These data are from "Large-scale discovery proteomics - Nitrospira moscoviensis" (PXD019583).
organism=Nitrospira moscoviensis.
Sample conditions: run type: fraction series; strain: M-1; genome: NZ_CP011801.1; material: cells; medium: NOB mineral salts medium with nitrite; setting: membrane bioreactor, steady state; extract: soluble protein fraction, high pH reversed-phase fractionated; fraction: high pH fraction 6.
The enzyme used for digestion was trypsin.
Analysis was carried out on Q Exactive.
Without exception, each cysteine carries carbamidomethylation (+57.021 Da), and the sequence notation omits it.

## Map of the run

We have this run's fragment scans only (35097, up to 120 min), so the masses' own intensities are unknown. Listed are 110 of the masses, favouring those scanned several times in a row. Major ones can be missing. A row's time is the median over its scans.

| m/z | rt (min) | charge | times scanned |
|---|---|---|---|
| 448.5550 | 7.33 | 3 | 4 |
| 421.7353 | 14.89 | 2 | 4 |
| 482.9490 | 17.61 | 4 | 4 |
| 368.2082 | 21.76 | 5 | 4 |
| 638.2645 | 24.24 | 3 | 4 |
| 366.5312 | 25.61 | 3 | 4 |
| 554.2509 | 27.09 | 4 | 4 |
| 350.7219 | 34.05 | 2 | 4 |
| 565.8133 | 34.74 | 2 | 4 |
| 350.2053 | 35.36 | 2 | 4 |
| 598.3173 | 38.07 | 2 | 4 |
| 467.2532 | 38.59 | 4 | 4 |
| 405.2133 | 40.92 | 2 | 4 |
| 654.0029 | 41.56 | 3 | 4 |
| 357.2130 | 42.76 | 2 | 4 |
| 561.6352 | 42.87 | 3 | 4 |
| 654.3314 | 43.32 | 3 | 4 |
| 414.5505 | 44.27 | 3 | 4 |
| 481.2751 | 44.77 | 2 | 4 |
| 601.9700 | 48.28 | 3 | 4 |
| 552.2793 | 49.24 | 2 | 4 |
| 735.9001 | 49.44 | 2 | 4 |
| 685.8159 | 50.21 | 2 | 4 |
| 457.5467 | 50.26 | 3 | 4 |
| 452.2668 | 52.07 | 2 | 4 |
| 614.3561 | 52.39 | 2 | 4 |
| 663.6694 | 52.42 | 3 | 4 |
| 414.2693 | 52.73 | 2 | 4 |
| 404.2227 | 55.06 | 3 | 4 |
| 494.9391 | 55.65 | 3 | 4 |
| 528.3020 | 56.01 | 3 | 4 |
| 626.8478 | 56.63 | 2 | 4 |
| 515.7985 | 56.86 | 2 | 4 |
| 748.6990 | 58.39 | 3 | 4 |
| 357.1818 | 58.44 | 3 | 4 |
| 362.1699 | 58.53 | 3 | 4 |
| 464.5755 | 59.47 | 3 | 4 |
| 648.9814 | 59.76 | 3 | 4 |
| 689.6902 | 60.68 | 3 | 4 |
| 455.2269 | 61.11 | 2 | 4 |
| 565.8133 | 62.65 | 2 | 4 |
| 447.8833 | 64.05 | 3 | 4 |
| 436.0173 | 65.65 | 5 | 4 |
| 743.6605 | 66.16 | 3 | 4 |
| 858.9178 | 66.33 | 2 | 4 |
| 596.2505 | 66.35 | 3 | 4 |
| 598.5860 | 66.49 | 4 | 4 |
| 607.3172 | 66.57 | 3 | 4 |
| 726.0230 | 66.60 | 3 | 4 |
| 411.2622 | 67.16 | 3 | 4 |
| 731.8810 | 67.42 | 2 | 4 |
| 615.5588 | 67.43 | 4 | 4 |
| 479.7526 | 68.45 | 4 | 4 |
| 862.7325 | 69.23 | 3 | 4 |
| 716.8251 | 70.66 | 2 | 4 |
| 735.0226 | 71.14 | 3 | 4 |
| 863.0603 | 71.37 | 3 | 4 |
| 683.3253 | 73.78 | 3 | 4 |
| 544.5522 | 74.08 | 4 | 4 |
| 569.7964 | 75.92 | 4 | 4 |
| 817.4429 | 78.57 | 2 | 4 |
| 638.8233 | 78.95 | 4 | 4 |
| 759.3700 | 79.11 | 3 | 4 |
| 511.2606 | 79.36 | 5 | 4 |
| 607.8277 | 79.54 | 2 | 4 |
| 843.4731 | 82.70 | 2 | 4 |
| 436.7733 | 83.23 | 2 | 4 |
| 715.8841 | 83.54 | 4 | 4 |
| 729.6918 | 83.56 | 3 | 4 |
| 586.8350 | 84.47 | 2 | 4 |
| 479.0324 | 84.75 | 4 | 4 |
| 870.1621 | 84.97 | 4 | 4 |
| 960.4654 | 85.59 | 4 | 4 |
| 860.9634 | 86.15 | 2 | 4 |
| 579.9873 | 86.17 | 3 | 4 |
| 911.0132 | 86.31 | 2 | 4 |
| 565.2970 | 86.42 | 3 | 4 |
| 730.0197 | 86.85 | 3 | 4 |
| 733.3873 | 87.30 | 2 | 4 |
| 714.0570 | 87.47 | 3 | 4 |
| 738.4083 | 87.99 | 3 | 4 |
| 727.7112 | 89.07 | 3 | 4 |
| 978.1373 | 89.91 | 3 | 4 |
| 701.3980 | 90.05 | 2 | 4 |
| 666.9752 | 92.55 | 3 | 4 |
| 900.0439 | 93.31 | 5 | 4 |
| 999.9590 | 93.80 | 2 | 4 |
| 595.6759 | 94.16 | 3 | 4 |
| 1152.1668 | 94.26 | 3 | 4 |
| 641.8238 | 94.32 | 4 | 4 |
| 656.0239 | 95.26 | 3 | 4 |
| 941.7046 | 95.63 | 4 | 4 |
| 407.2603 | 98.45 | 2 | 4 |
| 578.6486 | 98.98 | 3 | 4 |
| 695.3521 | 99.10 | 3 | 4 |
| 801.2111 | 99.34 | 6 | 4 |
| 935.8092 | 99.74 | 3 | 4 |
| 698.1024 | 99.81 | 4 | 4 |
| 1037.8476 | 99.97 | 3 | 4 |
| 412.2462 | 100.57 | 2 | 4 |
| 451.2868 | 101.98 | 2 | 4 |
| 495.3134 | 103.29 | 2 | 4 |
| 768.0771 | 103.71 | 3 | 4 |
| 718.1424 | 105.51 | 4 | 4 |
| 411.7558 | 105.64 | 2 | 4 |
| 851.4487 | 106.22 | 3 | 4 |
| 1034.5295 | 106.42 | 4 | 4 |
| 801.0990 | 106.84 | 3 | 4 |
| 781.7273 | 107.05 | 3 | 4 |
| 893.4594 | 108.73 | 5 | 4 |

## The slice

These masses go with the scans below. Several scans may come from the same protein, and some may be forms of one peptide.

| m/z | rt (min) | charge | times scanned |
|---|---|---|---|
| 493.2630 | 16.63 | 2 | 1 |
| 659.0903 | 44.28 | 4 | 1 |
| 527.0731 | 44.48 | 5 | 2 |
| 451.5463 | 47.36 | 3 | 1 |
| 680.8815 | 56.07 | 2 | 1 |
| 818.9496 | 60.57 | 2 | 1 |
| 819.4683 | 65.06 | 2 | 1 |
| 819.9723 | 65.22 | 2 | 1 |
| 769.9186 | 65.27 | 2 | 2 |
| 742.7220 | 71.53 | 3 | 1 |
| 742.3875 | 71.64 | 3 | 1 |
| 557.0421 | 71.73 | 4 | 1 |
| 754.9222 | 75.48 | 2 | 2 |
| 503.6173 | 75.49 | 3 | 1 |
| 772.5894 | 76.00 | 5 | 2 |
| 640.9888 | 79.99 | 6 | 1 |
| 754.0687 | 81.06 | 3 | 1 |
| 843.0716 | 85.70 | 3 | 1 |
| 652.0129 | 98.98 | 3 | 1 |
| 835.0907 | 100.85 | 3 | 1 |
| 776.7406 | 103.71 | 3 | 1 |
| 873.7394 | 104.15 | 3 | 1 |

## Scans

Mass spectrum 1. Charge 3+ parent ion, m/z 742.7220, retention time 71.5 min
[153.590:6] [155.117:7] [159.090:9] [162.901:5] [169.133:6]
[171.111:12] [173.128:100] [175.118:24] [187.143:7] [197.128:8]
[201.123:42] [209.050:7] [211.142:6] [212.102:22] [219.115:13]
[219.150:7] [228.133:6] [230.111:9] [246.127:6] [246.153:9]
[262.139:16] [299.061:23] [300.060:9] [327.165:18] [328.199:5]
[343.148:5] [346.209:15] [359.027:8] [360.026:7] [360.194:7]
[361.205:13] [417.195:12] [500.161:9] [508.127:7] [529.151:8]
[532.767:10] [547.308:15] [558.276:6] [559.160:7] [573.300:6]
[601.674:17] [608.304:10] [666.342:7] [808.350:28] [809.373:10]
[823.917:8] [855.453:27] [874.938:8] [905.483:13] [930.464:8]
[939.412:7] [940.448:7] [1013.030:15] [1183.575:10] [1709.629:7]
Assignment: SLTDVPGRWESLTHVSVVDK isolated at M+1
Confidence in the match: highly likely
Protein: Ribosome maturation factor RimM (rimM, A0A0K2GG81)
Peak assignments: 159.090 (immonium W), 173.128 (a2), 201.123 (b2), 262.139 (y2), 361.205 (y3), 417.195 (b4), 547.308 (y5), 855.453 (y15^2), 874.938 (b16-NH3^2), 1013.030 (y18^2)

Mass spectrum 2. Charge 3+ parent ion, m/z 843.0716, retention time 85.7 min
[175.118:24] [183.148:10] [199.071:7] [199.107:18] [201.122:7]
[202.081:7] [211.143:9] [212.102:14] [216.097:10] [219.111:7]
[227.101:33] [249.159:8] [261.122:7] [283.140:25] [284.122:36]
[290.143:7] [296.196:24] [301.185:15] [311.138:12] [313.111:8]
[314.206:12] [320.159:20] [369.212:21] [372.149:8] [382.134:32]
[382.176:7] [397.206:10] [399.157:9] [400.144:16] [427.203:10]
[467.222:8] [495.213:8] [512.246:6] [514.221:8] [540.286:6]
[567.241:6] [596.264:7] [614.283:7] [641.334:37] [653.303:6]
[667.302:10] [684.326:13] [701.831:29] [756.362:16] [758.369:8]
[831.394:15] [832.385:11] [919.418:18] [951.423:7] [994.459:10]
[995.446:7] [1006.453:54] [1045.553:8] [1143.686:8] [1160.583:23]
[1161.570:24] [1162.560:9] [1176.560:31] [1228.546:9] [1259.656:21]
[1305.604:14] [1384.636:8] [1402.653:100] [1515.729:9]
Assignment: QSNSITAFYLPEGISYDTLHDR
Confidence in the match: almost certain
Protein: 2-aminoethylphosphonate--pyruvate transaminase (phnW, A0A0K2G858)
Peak assignments: 175.118 (y1), 183.148 (LP-CO internal), 199.071 (b2-NH3), 199.107 (PE-CO internal), 201.122 (SI internal), 202.081 (SN internal), 211.143 (LP internal), 216.097 (b2), 219.111 (AF internal), 227.101 (PE internal), 283.140 (FY-CO internal), 284.122 (PEG internal), 290.143 (y2), 311.138 (FY internal), 313.111 (b3-NH3), 320.159 (TAF internal), 382.176 (AFY internal), 397.206 (LPEG internal), 399.157 (b4-H2O), 400.144 (b4-NH3), 427.203 (y3), 467.222 (DTLH internal), 495.213 (y8-NH3^2), 512.246 (b5-H2O), 540.286 (y4), 641.334 (y5), 653.303 (y11^2), 684.326 (b7-H2O), 701.831 (y12^2), 756.362 (y6), 758.369 (y13^2), 831.394 (b8-H2O), 832.385 (b8-NH3), 919.418 (y7), 994.459 (b9-H2O), 995.446 (b9-NH3), 1006.453 (y8), 1176.560 (y10), 1305.604 (y11), 1384.636 (y12-H2O), 1402.653 (y12), 1515.729 (y13)

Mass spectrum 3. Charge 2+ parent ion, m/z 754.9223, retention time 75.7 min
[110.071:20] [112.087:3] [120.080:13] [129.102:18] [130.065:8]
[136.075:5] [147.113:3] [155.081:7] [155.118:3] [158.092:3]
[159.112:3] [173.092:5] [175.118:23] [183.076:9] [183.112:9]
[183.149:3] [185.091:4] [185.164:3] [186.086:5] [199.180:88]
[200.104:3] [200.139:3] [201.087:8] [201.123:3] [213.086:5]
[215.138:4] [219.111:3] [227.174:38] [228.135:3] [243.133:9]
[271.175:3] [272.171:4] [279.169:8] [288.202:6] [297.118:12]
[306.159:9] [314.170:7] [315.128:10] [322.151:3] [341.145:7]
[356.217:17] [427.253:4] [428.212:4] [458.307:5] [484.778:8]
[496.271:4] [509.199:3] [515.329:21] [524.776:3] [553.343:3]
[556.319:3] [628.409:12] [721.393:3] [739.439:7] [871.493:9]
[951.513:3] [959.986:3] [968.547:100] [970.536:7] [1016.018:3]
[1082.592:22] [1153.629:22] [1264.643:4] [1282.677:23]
Assignment: LIEANPDQLGGLLR
Confidence in the match: almost certain
Protein: MoaD/ThiS family protein (NITMOv2_1868, A0A0K2GBG1)
Peak assignments: 112.087 (immonium R-NH3), 158.092 (y1-NH3), 173.092 (EA-CO internal), 175.118 (y1), 183.076 (EA-H2O internal), 185.091 (PD-CO internal), 186.086 (AN internal), 199.180 (a2), 201.087 (EA internal), 213.086 (PD internal), 215.138 (IE-CO internal), 227.174 (b2), 228.135 (LGG internal), 243.133 (IE internal), 271.175 (y2-NH3), 288.202 (y2), 297.118 (EAN-H2O internal), 314.170 (IEA internal), 315.128 (EAN internal), 341.145 (PDQ internal), 356.217 (b3), 427.253 (b4), 428.212 (IEAN internal), 458.307 (y4), 484.778 (y9^2), 515.329 (y5), 628.409 (y6), 739.439 (y7-NH3), 871.493 (y8), 951.513 (y9-NH3), 968.547 (y9), 1082.592 (y10), 1153.629 (y11), 1282.677 (y12)

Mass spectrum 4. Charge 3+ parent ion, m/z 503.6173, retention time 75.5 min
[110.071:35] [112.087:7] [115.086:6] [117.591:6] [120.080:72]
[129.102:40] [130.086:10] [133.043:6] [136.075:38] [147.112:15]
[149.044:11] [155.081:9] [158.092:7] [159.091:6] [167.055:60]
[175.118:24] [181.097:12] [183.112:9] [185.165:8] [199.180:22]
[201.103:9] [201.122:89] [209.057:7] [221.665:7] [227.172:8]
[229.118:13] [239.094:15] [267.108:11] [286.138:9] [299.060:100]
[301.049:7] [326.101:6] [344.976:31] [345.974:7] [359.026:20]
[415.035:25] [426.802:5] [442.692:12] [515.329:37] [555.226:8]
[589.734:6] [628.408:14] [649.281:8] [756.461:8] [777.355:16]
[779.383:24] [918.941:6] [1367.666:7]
The same neutral mass as scan 3, at another charge and at about the same time. The peaks in common include that scan's b2, y1, y5 and y6.
Assignment: LIEANPDQLGGLLR
Confidence in the match: highly likely
Protein: MoaD/ThiS family protein (NITMOv2_1868, A0A0K2GBG1)
Peak assignments: 112.087 (immonium R-NH3), 158.092 (y1-NH3), 175.118 (y1), 199.180 (a2), 227.172 (b2), 515.329 (y5), 628.408 (y6), 756.461 (y7)

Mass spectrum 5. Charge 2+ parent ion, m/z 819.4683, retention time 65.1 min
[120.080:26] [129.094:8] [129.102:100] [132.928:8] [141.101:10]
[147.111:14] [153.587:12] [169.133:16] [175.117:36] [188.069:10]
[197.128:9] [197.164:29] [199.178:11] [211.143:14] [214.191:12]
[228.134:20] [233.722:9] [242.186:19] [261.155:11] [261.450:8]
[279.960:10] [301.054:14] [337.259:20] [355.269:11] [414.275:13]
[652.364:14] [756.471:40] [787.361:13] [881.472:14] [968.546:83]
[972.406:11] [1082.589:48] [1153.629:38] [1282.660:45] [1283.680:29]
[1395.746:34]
Assignment: KLIEANPDQLGGLLR isolated at M+1
Confidence in the match: almost certain
Protein: MoaD/ThiS family protein (NITMOv2_1868, A0A0K2GBG1)
Peak assignments: 175.117 (y1), 214.191 (a2), 228.134 (LGG internal), 242.186 (b2), 337.259 (b3-H2O), 355.269 (b3), 652.364 (b6-NH3), 756.471 (y7), 881.472 (b8), 968.546 (y9), 1082.589 (y10), 1153.629 (y11), 1282.660 (y12), 1395.746 (y13)

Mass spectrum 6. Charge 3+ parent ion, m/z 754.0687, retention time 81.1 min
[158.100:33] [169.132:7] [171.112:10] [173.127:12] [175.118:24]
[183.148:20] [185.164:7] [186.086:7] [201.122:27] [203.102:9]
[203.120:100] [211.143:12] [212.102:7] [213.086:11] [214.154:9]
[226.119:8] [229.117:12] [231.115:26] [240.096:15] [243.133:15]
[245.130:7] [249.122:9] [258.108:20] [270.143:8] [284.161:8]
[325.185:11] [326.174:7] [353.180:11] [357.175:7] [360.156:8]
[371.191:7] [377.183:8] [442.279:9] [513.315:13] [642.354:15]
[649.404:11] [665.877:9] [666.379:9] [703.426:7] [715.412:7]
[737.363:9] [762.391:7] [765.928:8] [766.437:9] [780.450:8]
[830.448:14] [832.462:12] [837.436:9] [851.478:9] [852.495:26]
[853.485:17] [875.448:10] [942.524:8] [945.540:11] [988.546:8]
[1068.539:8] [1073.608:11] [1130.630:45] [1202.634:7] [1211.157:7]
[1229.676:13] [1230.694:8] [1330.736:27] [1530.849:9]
Assignment: MVEQLETVTVGQIERPFGVK
Confidence in the match: almost certain
Protein: Ribosome maturation factor RimM (rimM, A0A0K2GG81)
Peak assignments: 203.120 (a2), 231.115 (b2), 353.180 (EQL-H2O internal), 357.175 (VEQ internal), 360.156 (b3), 371.191 (EQL internal), 665.877 (y12^2), 666.379 (y12^2 13C), 703.426 (y6), 715.412 (y13^2), 765.928 (y14^2), 830.448 (y15^2), 832.462 (y7), 942.524 (y17-NH3^2), 945.540 (y8), 1073.608 (y9), 1130.630 (y10), 1229.676 (y11), 1330.736 (y12), 1530.849 (y14)

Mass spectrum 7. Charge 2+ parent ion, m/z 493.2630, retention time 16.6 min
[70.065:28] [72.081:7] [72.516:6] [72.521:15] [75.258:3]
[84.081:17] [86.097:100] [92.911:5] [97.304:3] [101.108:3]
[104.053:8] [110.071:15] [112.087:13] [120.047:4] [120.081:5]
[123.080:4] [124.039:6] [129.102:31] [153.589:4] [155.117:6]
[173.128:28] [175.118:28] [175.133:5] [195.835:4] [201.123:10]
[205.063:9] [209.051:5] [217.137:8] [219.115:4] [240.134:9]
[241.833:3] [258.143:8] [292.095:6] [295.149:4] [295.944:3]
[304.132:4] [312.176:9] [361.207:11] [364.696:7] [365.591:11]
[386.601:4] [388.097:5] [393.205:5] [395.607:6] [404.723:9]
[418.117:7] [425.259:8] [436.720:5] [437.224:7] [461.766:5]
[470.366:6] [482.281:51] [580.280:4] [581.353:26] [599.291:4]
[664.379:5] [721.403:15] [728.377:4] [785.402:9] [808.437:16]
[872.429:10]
Assignment: LSGM[Oxidation]VGLHR
Confidence in the match: almost certain
Protein: 2-aminoethylphosphonate--pyruvate transaminase (phnW, A0A0K2G858)
Peak assignments: 72.081 (immonium V), 86.097 (immonium L/I), 104.053 (immonium M), 110.071 (immonium H), 112.087 (immonium R-NH3), 173.128 (a2), 175.118 (y1), 201.123 (b2), 205.063 (GM[Oxidation] internal), 240.134 (b3-H2O), 258.143 (b3), 292.095 (SGM[Oxidation] internal), 295.149 (y2-NH3), 304.132 (GM[Oxidation]V internal), 312.176 (y2), 361.207 (y7-CH4SO^2), 364.696 (y6^2), 393.205 (y7^2), 404.723 (y8-CH4SO^2), 425.259 (y3), 436.720 (y8^2), 482.281 (y4), 581.353 (y5), 721.403 (y7-CH4SO), 728.377 (y6), 785.402 (y7), 808.437 (y8-CH4SO), 872.429 (y8)

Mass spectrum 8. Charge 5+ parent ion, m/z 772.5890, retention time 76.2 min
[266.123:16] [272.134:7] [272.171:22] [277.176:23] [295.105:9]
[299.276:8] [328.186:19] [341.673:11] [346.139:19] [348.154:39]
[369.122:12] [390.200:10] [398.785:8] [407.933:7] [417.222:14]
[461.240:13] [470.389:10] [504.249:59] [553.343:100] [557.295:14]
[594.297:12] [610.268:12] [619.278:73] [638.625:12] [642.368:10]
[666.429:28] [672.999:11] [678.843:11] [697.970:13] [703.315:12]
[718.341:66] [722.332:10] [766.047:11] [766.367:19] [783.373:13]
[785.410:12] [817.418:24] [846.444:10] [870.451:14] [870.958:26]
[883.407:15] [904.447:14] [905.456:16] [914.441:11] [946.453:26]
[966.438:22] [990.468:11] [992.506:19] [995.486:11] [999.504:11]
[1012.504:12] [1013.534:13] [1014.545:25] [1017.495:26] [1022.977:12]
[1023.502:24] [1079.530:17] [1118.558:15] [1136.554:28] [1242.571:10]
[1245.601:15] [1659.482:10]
Assignment: QHPEVHGVAMVHHETTTGLLNPVKDIAEVVDSQNR isolated at M+1
Confidence in the match: more likely than not
Other candidates: QHPEVHGVAMVHHETTTGLLN[Deamidated]PVKDIAEVVDSQNR (less likely)
Protein: 2-aminoethylphosphonate--pyruvate transaminase (phnW, A0A0K2G858)
Peak assignments, taking the likeliest candidate: 266.123 (b2), 272.134 (y2-NH3), 328.186 (EVV internal), 417.222 (y3), 504.249 (y4), 619.278 (y5), 678.843 (y12-NH3^2), 718.341 (y6), 785.410 (y14^2), 817.418 (y7), 946.453 (y8), 966.438 (b18-NH3^2), 1017.495 (y9), 1022.977 (b19-NH3^2), 1079.530 (b20-NH3^2), 1136.554 (b21-NH3^2), 1245.601 (y11)

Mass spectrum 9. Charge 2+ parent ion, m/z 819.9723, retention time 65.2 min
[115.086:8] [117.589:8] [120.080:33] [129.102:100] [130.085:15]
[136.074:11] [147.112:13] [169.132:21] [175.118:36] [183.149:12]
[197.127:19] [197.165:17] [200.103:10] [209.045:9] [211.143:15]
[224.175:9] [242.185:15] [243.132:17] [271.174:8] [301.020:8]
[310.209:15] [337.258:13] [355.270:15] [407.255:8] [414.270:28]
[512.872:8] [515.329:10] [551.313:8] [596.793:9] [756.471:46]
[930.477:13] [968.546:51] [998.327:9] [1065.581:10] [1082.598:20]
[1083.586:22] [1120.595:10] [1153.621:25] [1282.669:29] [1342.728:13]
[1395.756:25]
Assignment: KLIEANPDQLGGLLR isolated at M+2
Confidence in the match: almost certain
Protein: MoaD/ThiS family protein (NITMOv2_1868, A0A0K2GBG1)
Peak assignments: 175.118 (y1), 224.175 (b2-H2O), 242.185 (b2), 243.132 (IE internal), 271.174 (y2-NH3), 337.258 (b3-H2O), 355.270 (b3), 515.329 (y5), 756.471 (y7), 968.546 (y9), 1082.598 (y10), 1153.621 (y11), 1282.669 (y12), 1395.756 (y13)

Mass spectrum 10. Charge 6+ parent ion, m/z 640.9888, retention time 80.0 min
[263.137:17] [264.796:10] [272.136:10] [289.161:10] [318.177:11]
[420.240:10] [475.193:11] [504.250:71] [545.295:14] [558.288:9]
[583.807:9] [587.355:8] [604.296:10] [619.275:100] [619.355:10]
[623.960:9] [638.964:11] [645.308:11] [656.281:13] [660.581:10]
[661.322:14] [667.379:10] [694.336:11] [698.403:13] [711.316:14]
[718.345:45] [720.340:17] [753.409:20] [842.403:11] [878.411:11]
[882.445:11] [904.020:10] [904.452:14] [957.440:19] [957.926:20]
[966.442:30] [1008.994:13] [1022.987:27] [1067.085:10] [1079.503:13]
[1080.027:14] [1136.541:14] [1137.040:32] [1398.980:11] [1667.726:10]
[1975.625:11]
Assignment: [Gln->pyro-Glu]-QHPEVHGVAMVHHETTTGLLNPVKDIAEVVDSQNR
Confidence in the match: highly likely
Protein: 2-aminoethylphosphonate--pyruvate transaminase (phnW, A0A0K2G858)
Peak assignments: 272.136 (y2-NH3), 289.161 (y2), 475.193 (b4), 504.250 (y4), 619.275 (y5), 711.316 (b6), 718.345 (y6), 878.411 (b16-H2O^2), 904.452 (b25^3), 957.440 (b18-H2O^2), 957.926 (b18-NH3^2), 966.442 (b18^2), 1022.987 (b19^2), 1136.541 (b21^2), 1137.040 (b21^2 13C)

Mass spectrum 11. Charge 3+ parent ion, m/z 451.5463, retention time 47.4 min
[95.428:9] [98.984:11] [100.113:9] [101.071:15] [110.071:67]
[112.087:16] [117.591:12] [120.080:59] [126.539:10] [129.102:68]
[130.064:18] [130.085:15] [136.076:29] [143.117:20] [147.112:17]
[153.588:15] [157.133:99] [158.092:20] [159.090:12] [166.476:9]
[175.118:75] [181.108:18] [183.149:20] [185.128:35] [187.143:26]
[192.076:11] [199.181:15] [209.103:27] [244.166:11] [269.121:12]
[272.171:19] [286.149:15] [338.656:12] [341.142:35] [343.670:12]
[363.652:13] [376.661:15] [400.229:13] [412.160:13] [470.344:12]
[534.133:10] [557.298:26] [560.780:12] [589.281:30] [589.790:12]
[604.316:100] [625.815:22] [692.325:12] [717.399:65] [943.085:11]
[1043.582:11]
Assignment: no confident match

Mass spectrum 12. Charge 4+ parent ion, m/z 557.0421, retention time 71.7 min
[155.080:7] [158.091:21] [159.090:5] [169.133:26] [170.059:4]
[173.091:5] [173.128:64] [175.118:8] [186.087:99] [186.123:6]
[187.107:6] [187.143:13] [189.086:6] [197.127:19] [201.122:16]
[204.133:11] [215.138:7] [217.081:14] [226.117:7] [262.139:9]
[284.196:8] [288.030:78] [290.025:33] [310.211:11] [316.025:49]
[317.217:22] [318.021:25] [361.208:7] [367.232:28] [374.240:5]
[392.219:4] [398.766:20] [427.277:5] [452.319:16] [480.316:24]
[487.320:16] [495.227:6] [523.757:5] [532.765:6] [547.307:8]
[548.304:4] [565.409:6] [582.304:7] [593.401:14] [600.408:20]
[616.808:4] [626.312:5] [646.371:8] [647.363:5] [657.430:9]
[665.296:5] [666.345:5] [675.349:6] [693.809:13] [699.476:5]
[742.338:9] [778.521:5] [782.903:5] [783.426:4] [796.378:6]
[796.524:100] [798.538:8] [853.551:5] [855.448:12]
Assignment: SLTDVPGRWESLTHVSVVDK
Confidence in the match: highly likely
Protein: Ribosome maturation factor RimM (rimM, A0A0K2GG81)
Peak assignments: 159.090 (immonium W), 173.128 (a2), 201.122 (b2), 262.139 (y2), 361.208 (y3), 392.219 (y7^2), 547.307 (y5), 646.371 (y6), 783.426 (y7), 855.448 (y15^2)

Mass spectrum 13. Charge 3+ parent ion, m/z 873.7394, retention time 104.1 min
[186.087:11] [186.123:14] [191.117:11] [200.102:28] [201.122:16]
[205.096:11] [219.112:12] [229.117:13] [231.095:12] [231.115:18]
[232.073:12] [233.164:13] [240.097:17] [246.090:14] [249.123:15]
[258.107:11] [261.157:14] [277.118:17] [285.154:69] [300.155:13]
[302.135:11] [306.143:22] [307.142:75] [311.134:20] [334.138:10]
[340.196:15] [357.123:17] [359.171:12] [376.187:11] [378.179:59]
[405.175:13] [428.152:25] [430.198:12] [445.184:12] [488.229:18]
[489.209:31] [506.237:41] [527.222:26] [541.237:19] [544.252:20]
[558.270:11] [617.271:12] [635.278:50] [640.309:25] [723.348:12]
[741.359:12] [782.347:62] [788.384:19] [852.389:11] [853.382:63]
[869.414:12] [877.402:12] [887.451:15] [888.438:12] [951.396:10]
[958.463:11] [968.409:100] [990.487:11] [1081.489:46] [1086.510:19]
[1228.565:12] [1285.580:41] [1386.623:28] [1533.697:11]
Assignment: VANMGALTEAQFTGFLDAFEQACK
Confidence in the match: almost certain
Protein: 2-aminoethylphosphonate--pyruvate transaminase (phnW, A0A0K2G858)
Peak assignments: 186.087 (AN internal), 191.117 (AF-CO internal), 200.102 (AQ internal), 201.122 (LD-CO internal), 205.096 (GF internal), 219.112 (AF internal), 229.117 (LD internal), 231.095 (TE internal), 232.073 (AC internal), 233.164 (FL-CO internal), 240.097 (EQ-H2O internal), 246.090 (NM internal), 249.123 (FT internal), 258.107 (EQ internal), 261.157 (FL internal), 277.118 (FE internal), 285.154 (b3), 300.155 (LDA internal), 302.135 (TEA internal), 306.143 (FTG internal), 307.142 (y2), 334.138 (DAF internal), 376.187 (FLD internal), 378.179 (y3), 405.175 (FEQ internal), 488.229 (y4-H2O), 489.209 (y4-NH3), 506.237 (y4), 527.222 (b6-NH3), 544.252 (b6), 617.271 (y5-H2O), 635.278 (y5), 640.309 (b7-NH3), 741.359 (b8-NH3), 782.347 (y6), 853.382 (y7), 869.414 (b9-H2O), 958.463 (b10), 968.409 (y8), 1081.489 (y9), 1086.510 (b11), 1228.565 (y10), 1285.580 (y11), 1386.623 (y12), 1533.697 (y13)

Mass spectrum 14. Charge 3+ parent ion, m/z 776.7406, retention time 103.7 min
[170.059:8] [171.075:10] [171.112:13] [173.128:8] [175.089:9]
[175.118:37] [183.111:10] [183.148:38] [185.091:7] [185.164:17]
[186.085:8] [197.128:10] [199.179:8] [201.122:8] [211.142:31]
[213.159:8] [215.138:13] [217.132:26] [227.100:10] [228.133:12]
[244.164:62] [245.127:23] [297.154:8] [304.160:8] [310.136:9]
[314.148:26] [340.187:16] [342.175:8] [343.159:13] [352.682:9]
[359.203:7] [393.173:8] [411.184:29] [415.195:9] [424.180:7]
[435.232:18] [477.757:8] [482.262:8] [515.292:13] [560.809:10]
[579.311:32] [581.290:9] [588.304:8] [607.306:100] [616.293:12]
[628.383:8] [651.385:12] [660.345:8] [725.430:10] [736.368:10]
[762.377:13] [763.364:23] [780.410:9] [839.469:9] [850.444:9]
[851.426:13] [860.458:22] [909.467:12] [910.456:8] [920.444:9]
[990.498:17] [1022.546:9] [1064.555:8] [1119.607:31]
Assignment: VAPPDTPVPFSTPLEEFFLPK
Confidence in the match: highly likely
Protein: 2-oxoisovalerate dehydrogenase, beta subunit (bkdAB, A0A0K2G6B2)
Peak assignments: 171.112 (b2), 244.164 (y2), 581.290 (b6), 651.385 (y5), 909.467 (y7), 1022.546 (y8), 1119.607 (y9)

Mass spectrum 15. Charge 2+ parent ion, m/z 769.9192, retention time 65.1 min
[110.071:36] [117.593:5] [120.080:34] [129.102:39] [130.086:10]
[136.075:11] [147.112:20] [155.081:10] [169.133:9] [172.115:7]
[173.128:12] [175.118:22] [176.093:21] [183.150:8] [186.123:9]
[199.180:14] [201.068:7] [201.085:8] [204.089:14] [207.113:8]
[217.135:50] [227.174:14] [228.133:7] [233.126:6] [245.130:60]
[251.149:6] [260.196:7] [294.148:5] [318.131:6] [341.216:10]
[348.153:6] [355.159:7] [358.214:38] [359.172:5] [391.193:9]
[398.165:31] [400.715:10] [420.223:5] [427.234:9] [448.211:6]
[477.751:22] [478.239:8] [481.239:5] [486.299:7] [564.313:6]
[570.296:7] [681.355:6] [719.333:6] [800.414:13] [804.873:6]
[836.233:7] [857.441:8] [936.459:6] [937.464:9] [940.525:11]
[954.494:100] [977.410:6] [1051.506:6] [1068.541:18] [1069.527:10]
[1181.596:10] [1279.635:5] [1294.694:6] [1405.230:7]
Assignment: MILLNPGPVNVSER
Confidence in the match: almost certain
Protein: 2-aminoethylphosphonate--pyruvate transaminase (phnW, A0A0K2G858)
Peak assignments: 155.081 (PG internal), 175.118 (y1), 199.180 (IL-CO internal), 217.135 (a2), 227.174 (IL internal), 228.133 (LN internal), 245.130 (b2), 341.216 (LLN internal), 358.214 (b3), 391.193 (y3), 400.715 (y7^2), 420.223 (y8-H2O^2), 477.751 (y9^2), 564.313 (PGPVNV internal), 800.414 (y7), 857.441 (y8), 937.464 (y9-NH3), 954.494 (y9), 1051.506 (y10-NH3), 1068.541 (y10), 1294.694 (y12)

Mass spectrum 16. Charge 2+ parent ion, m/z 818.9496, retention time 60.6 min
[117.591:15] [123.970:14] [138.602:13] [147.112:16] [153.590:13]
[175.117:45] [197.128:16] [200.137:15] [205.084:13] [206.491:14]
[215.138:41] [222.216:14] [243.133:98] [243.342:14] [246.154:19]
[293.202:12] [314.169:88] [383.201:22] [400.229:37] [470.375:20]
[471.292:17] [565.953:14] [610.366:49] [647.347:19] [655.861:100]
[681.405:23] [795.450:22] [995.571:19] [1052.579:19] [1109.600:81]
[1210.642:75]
Assignment: LEALTGGSLNAPLPQR
Confidence in the match: almost certain
Protein: Putative chemiosmotic efflux system B protein C (NITMOv2_1929, A0A0K2GBM1)
Peak assignments: 175.117 (y1), 215.138 (a2), 243.133 (b2), 314.169 (b3), 383.201 (y3-NH3), 400.229 (y3), 610.366 (y5), 681.405 (y6), 795.450 (y7), 995.571 (y9), 1052.579 (y10), 1109.600 (y11), 1210.642 (y12)

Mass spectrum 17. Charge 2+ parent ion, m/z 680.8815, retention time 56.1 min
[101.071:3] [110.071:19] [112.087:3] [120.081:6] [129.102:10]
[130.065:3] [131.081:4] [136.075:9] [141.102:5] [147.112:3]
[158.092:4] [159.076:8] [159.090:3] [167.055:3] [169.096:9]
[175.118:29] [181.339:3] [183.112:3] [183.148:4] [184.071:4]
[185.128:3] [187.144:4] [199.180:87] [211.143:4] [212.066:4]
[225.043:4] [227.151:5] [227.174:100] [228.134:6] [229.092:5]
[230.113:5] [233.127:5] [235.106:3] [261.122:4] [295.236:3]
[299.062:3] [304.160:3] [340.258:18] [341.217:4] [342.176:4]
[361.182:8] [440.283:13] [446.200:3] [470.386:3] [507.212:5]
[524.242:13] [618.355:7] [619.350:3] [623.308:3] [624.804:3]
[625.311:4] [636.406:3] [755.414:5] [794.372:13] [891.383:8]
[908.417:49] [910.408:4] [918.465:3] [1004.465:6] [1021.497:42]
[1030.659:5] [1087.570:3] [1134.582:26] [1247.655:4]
Assignment: ILIINNGVYGER
Confidence in the match: almost certain
Protein: 2-aminoethylphosphonate--pyruvate transaminase (phnW, A0A0K2G858)
Peak assignments: 112.087 (immonium R-NH3), 136.075 (immonium Y), 158.092 (y1-NH3), 175.118 (y1), 199.180 (a2), 227.174 (b2), 228.134 (IN internal), 229.092 (NN internal), 304.160 (y2), 340.258 (b3), 341.217 (IIN internal), 342.176 (INN internal), 361.182 (y3), 446.200 (y8-NH3^2), 507.212 (y4-NH3), 524.242 (y4), 623.308 (y5), 794.372 (y7), 891.383 (y8-NH3), 908.417 (y8), 1004.465 (y9-NH3), 1021.497 (y9), 1134.582 (y10), 1247.655 (y11)
Likely co-fragmented peptide: SAATPLLAPVPPVK/2 at m/z 680.91, with 147.112 (y1), 159.076 (b2), 230.113 (b3), 440.283 (y4), 636.406 (y6), 1030.659 (y10)

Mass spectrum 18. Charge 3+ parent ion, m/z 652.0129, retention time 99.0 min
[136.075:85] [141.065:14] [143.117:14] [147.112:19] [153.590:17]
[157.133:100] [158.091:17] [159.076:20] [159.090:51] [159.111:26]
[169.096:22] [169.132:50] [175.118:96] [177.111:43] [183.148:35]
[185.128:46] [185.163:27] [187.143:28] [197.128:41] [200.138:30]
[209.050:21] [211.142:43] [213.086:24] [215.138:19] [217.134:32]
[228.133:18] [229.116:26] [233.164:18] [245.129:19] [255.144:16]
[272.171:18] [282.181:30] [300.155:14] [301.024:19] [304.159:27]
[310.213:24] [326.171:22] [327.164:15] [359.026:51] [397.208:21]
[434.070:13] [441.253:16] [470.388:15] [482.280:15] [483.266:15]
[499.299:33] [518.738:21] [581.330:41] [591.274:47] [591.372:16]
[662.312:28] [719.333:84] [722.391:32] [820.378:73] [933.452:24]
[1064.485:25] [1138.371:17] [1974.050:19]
Assignment: AIDPLAPVIMLTGAGTEER
Confidence in the match: almost certain
Protein: Two-component response regulator (NITMOv2_3264, A0A0K2GFM9)
Peak assignments: 157.133 (a2), 158.091 (y1-NH3), 175.118 (y1), 185.128 (b2), 282.181 (PLA internal), 300.155 (b3), 304.159 (y2), 310.213 (PVI internal), 326.171 (IDP internal), 397.208 (b4), 441.253 (PVIM internal), 581.330 (b6), 591.274 (y5), 662.312 (y6), 719.333 (y7), 820.378 (y8), 933.452 (y9), 1064.485 (y10)

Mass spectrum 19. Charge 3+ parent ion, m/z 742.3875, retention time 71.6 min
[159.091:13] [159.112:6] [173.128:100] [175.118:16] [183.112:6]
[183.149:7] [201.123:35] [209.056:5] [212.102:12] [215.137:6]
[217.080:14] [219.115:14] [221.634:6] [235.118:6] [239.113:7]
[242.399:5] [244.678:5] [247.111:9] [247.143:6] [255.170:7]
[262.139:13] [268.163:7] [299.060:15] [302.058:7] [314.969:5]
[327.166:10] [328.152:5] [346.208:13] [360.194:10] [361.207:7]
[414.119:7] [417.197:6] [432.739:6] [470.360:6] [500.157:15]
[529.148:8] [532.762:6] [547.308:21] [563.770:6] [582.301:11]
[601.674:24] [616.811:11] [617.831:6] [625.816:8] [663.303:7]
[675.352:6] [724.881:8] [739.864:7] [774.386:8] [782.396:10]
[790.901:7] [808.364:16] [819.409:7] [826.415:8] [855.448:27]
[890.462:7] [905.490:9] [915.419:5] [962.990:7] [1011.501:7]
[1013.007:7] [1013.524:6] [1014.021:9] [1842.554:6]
Same neutral mass as scan 12, at another charge and at about the same time. Shared peaks include scan 12's b2, y2, y3, y5 and y15^2.
Assignment: SLTDVPGRWESLTHVSVVDK
Confidence in the match: highly likely
Protein: Ribosome maturation factor RimM (rimM, A0A0K2GG81)
Peak assignments: 159.091 (immonium W), 173.128 (a2), 183.112 (b2-H2O), 201.123 (b2), 221.634 (y4-H2O^2), 262.139 (y2), 361.207 (y3), 417.197 (b4), 547.308 (y5), 855.448 (y15^2)

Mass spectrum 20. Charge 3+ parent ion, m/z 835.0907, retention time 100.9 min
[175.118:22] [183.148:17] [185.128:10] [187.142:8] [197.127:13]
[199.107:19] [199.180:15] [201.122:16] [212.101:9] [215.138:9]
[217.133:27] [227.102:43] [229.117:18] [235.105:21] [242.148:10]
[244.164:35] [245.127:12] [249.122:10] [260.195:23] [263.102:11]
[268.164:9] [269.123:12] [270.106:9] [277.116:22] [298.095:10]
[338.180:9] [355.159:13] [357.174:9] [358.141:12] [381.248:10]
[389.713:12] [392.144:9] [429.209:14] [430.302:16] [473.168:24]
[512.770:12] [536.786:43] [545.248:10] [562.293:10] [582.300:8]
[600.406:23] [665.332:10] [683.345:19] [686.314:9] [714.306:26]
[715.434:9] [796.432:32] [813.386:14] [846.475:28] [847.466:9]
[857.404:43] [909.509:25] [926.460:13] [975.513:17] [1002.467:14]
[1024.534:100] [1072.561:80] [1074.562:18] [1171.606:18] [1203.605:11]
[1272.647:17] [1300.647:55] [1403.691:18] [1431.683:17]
Assignment: ERPQATILDFEMPEMDGLAVLK
Confidence in the match: almost certain
Protein: Two-component response regulator (NITMOv2_3264, A0A0K2GFM9)
Peak assignments: 185.128 (LA internal), 187.142 (TI-CO internal), 197.127 (TI-H2O internal), 199.107 (PE-CO internal), 201.122 (LD-CO internal), 215.138 (TI internal), 227.102 (PE internal), 229.117 (LD internal), 235.105 (DF-CO internal), 242.148 (GLA internal), 249.122 (FE-CO internal), 260.195 (y2), 263.102 (DF internal), 269.123 (b2-NH3), 277.116 (FE internal), 357.174 (DGLA internal), 358.141 (EMP internal), 389.713 (b7-H2O^2), 392.144 (DFE internal), 430.302 (y4), 473.168 (PEMD internal), 512.770 (b9^2), 536.786 (y10^2), 582.300 (b5), 600.406 (y6), 665.332 (b6-H2O), 683.345 (b6), 715.434 (y7), 796.432 (b7), 846.475 (y8), 909.509 (b8), 975.513 (y9), 1024.534 (b9), 1072.561 (y10), 1171.606 (b10), 1203.605 (y11), 1272.647 (a11), 1300.647 (b11), 1403.691 (a12), 1431.683 (b12)

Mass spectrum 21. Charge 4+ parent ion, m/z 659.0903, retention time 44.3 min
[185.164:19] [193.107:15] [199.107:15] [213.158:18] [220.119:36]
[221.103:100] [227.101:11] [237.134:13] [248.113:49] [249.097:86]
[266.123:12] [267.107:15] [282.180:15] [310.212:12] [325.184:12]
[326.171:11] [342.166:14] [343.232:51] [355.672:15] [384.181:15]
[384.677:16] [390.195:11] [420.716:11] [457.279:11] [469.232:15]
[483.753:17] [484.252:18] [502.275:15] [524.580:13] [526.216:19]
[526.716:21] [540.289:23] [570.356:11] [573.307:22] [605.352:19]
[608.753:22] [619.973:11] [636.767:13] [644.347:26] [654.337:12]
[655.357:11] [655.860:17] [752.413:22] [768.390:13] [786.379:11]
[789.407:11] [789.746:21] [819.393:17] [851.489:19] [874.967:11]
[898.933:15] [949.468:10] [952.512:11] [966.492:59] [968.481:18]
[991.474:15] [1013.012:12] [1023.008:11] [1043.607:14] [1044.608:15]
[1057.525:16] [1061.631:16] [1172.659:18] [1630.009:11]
Assignment: QHPEVHGVAMVHHETTTGLLNPVK isolated at M+2
Confidence in the match: highly likely
Protein: 2-aminoethylphosphonate--pyruvate transaminase (phnW, A0A0K2G858)
Peak assignments: 248.113 (b2-H2O), 249.097 (b2-NH3), 266.123 (b2), 325.184 (LNP internal), 326.171 (PEV internal), 343.232 (y3), 355.672 (b6-H2O^2), 384.181 (b7-H2O^2), 384.677 (b7-NH3^2), 457.279 (y4), 469.232 (b9-H2O^2), 570.356 (y5), 654.337 (precursor-NH3^4), 655.357 (y12^2), 655.860 (y12^2 13C), 789.407 (y22^3), 789.746 (y22^3 13C), 952.512 (y18^2), 1043.607 (y10), 1044.608 (y10 13C), 1172.659 (y11)

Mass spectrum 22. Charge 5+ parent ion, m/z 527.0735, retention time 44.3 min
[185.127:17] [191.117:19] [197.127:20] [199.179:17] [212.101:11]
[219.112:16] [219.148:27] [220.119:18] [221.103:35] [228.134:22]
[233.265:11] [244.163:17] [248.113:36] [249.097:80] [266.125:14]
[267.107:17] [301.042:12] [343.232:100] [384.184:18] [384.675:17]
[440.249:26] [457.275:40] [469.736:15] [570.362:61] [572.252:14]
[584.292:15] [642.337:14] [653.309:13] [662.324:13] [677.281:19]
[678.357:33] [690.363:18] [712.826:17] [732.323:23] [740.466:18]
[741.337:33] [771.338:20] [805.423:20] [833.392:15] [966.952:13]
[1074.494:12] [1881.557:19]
Assignment: QHPEVHGVAMVHHETTTGLLNPVK
Confidence in the match: about even
Protein: 2-aminoethylphosphonate--pyruvate transaminase (phnW, A0A0K2G858), if the peptide is right
Peak assignments: 197.127 (PV internal), 228.134 (LN internal), 248.113 (b2-H2O), 249.097 (b2-NH3), 266.125 (b2), 267.107 (HE internal), 343.232 (y3), 384.184 (b7-H2O^2), 384.675 (b7-NH3^2), 440.249 (y4-NH3), 457.275 (y4), 570.362 (y5), 584.292 (b11-H2O^2), 653.309 (b12-NH3^2), 740.466 (y7)

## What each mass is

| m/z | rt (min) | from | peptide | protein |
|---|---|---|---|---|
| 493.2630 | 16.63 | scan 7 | LSGM[Oxidation]VGLHR | phnW |
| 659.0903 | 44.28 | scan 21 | QHPEVHGVAMVHHETTTGLLNPVK isolated at M+2 | phnW |
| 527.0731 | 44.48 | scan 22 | QHPEVHGVAMVHHETTTGLLNPVK (uncertain) | phnW, if the peptide is right |
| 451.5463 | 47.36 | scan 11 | no label | - |
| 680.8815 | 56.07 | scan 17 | ILIINNGVYGER | phnW |
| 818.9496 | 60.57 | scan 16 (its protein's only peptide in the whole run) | LEALTGGSLNAPLPQR | Putative chemiosmotic efflux system B protein C (A0A0K2GBM1) (rests on one peptide) |
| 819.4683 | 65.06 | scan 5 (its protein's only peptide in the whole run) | KLIEANPDQLGGLLR isolated at M+1 | MoaD/ThiS family protein (A0A0K2GBG1) (rests on one peptide) |
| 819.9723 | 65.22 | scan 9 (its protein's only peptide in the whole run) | KLIEANPDQLGGLLR isolated at M+2 | MoaD/ThiS family protein (A0A0K2GBG1) (rests on one peptide) |
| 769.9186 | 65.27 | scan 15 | MILLNPGPVNVSER | phnW |
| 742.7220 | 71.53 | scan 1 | SLTDVPGRWESLTHVSVVDK isolated at M+1 | rimM |
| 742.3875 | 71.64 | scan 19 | SLTDVPGRWESLTHVSVVDK | rimM |
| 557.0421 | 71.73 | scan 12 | SLTDVPGRWESLTHVSVVDK | rimM |
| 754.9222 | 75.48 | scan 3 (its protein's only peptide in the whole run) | LIEANPDQLGGLLR | MoaD/ThiS family protein (A0A0K2GBG1) (rests on one peptide) |
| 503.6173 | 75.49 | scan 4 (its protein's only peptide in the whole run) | LIEANPDQLGGLLR | MoaD/ThiS family protein (A0A0K2GBG1) (rests on one peptide) |
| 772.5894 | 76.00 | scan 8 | QHPEVHGVAMVHHETTTGLLNPVKDIAEVVDSQNR isolated at M+1 (uncertain) | phnW |
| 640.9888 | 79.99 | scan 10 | [Gln->pyro-Glu]-QHPEVHGVAMVHHETTTGLLNPVKDIAEVVDSQNR | phnW |
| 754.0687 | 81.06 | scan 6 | MVEQLETVTVGQIERPFGVK | rimM |
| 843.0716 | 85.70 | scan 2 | QSNSITAFYLPEGISYDTLHDR | phnW |
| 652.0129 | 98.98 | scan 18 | AIDPLAPVIMLTGAGTEER | Two-component response regulator (A0A0K2GFM9) |
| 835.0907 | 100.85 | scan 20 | ERPQATILDFEMPEMDGLAVLK | Two-component response regulator (A0A0K2GFM9) |
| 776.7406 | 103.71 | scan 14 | VAPPDTPVPFSTPLEEFFLPK | bkdAB |
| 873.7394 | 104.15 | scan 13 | VANMGALTEAQFTGFLDAFEQACK | phnW |

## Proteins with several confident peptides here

- Scans 1, 6, 12 and 19: 2 peptides of Ribosome maturation factor RimM (rimM, A0A0K2GG81). These scans cover residues 1-20 and 27-46 of its 172 residues.
- Scans 2, 7, 8, 10, 13, 15, 17 and 21: 7 peptides of 2-aminoethylphosphonate--pyruvate transaminase (phnW, A0A0K2G858). These scans cover residues 1-14, 81-101, 126-160, 292-313 and 335-358 of its 360 residues. Scan 22 may belong here too.
- Scans 3, 4, 5 and 9: 2 peptides of MoaD/ThiS family protein (NITMOv2_1868, A0A0K2GBG1). These scans cover residues 32-46 of its 92 residues.
- Scans 18 and 20: 2 peptides of Two-component response regulator (NITMOv2_3264, A0A0K2GFM9). These scans cover residues 45-66 and 70-88 of its 132 residues.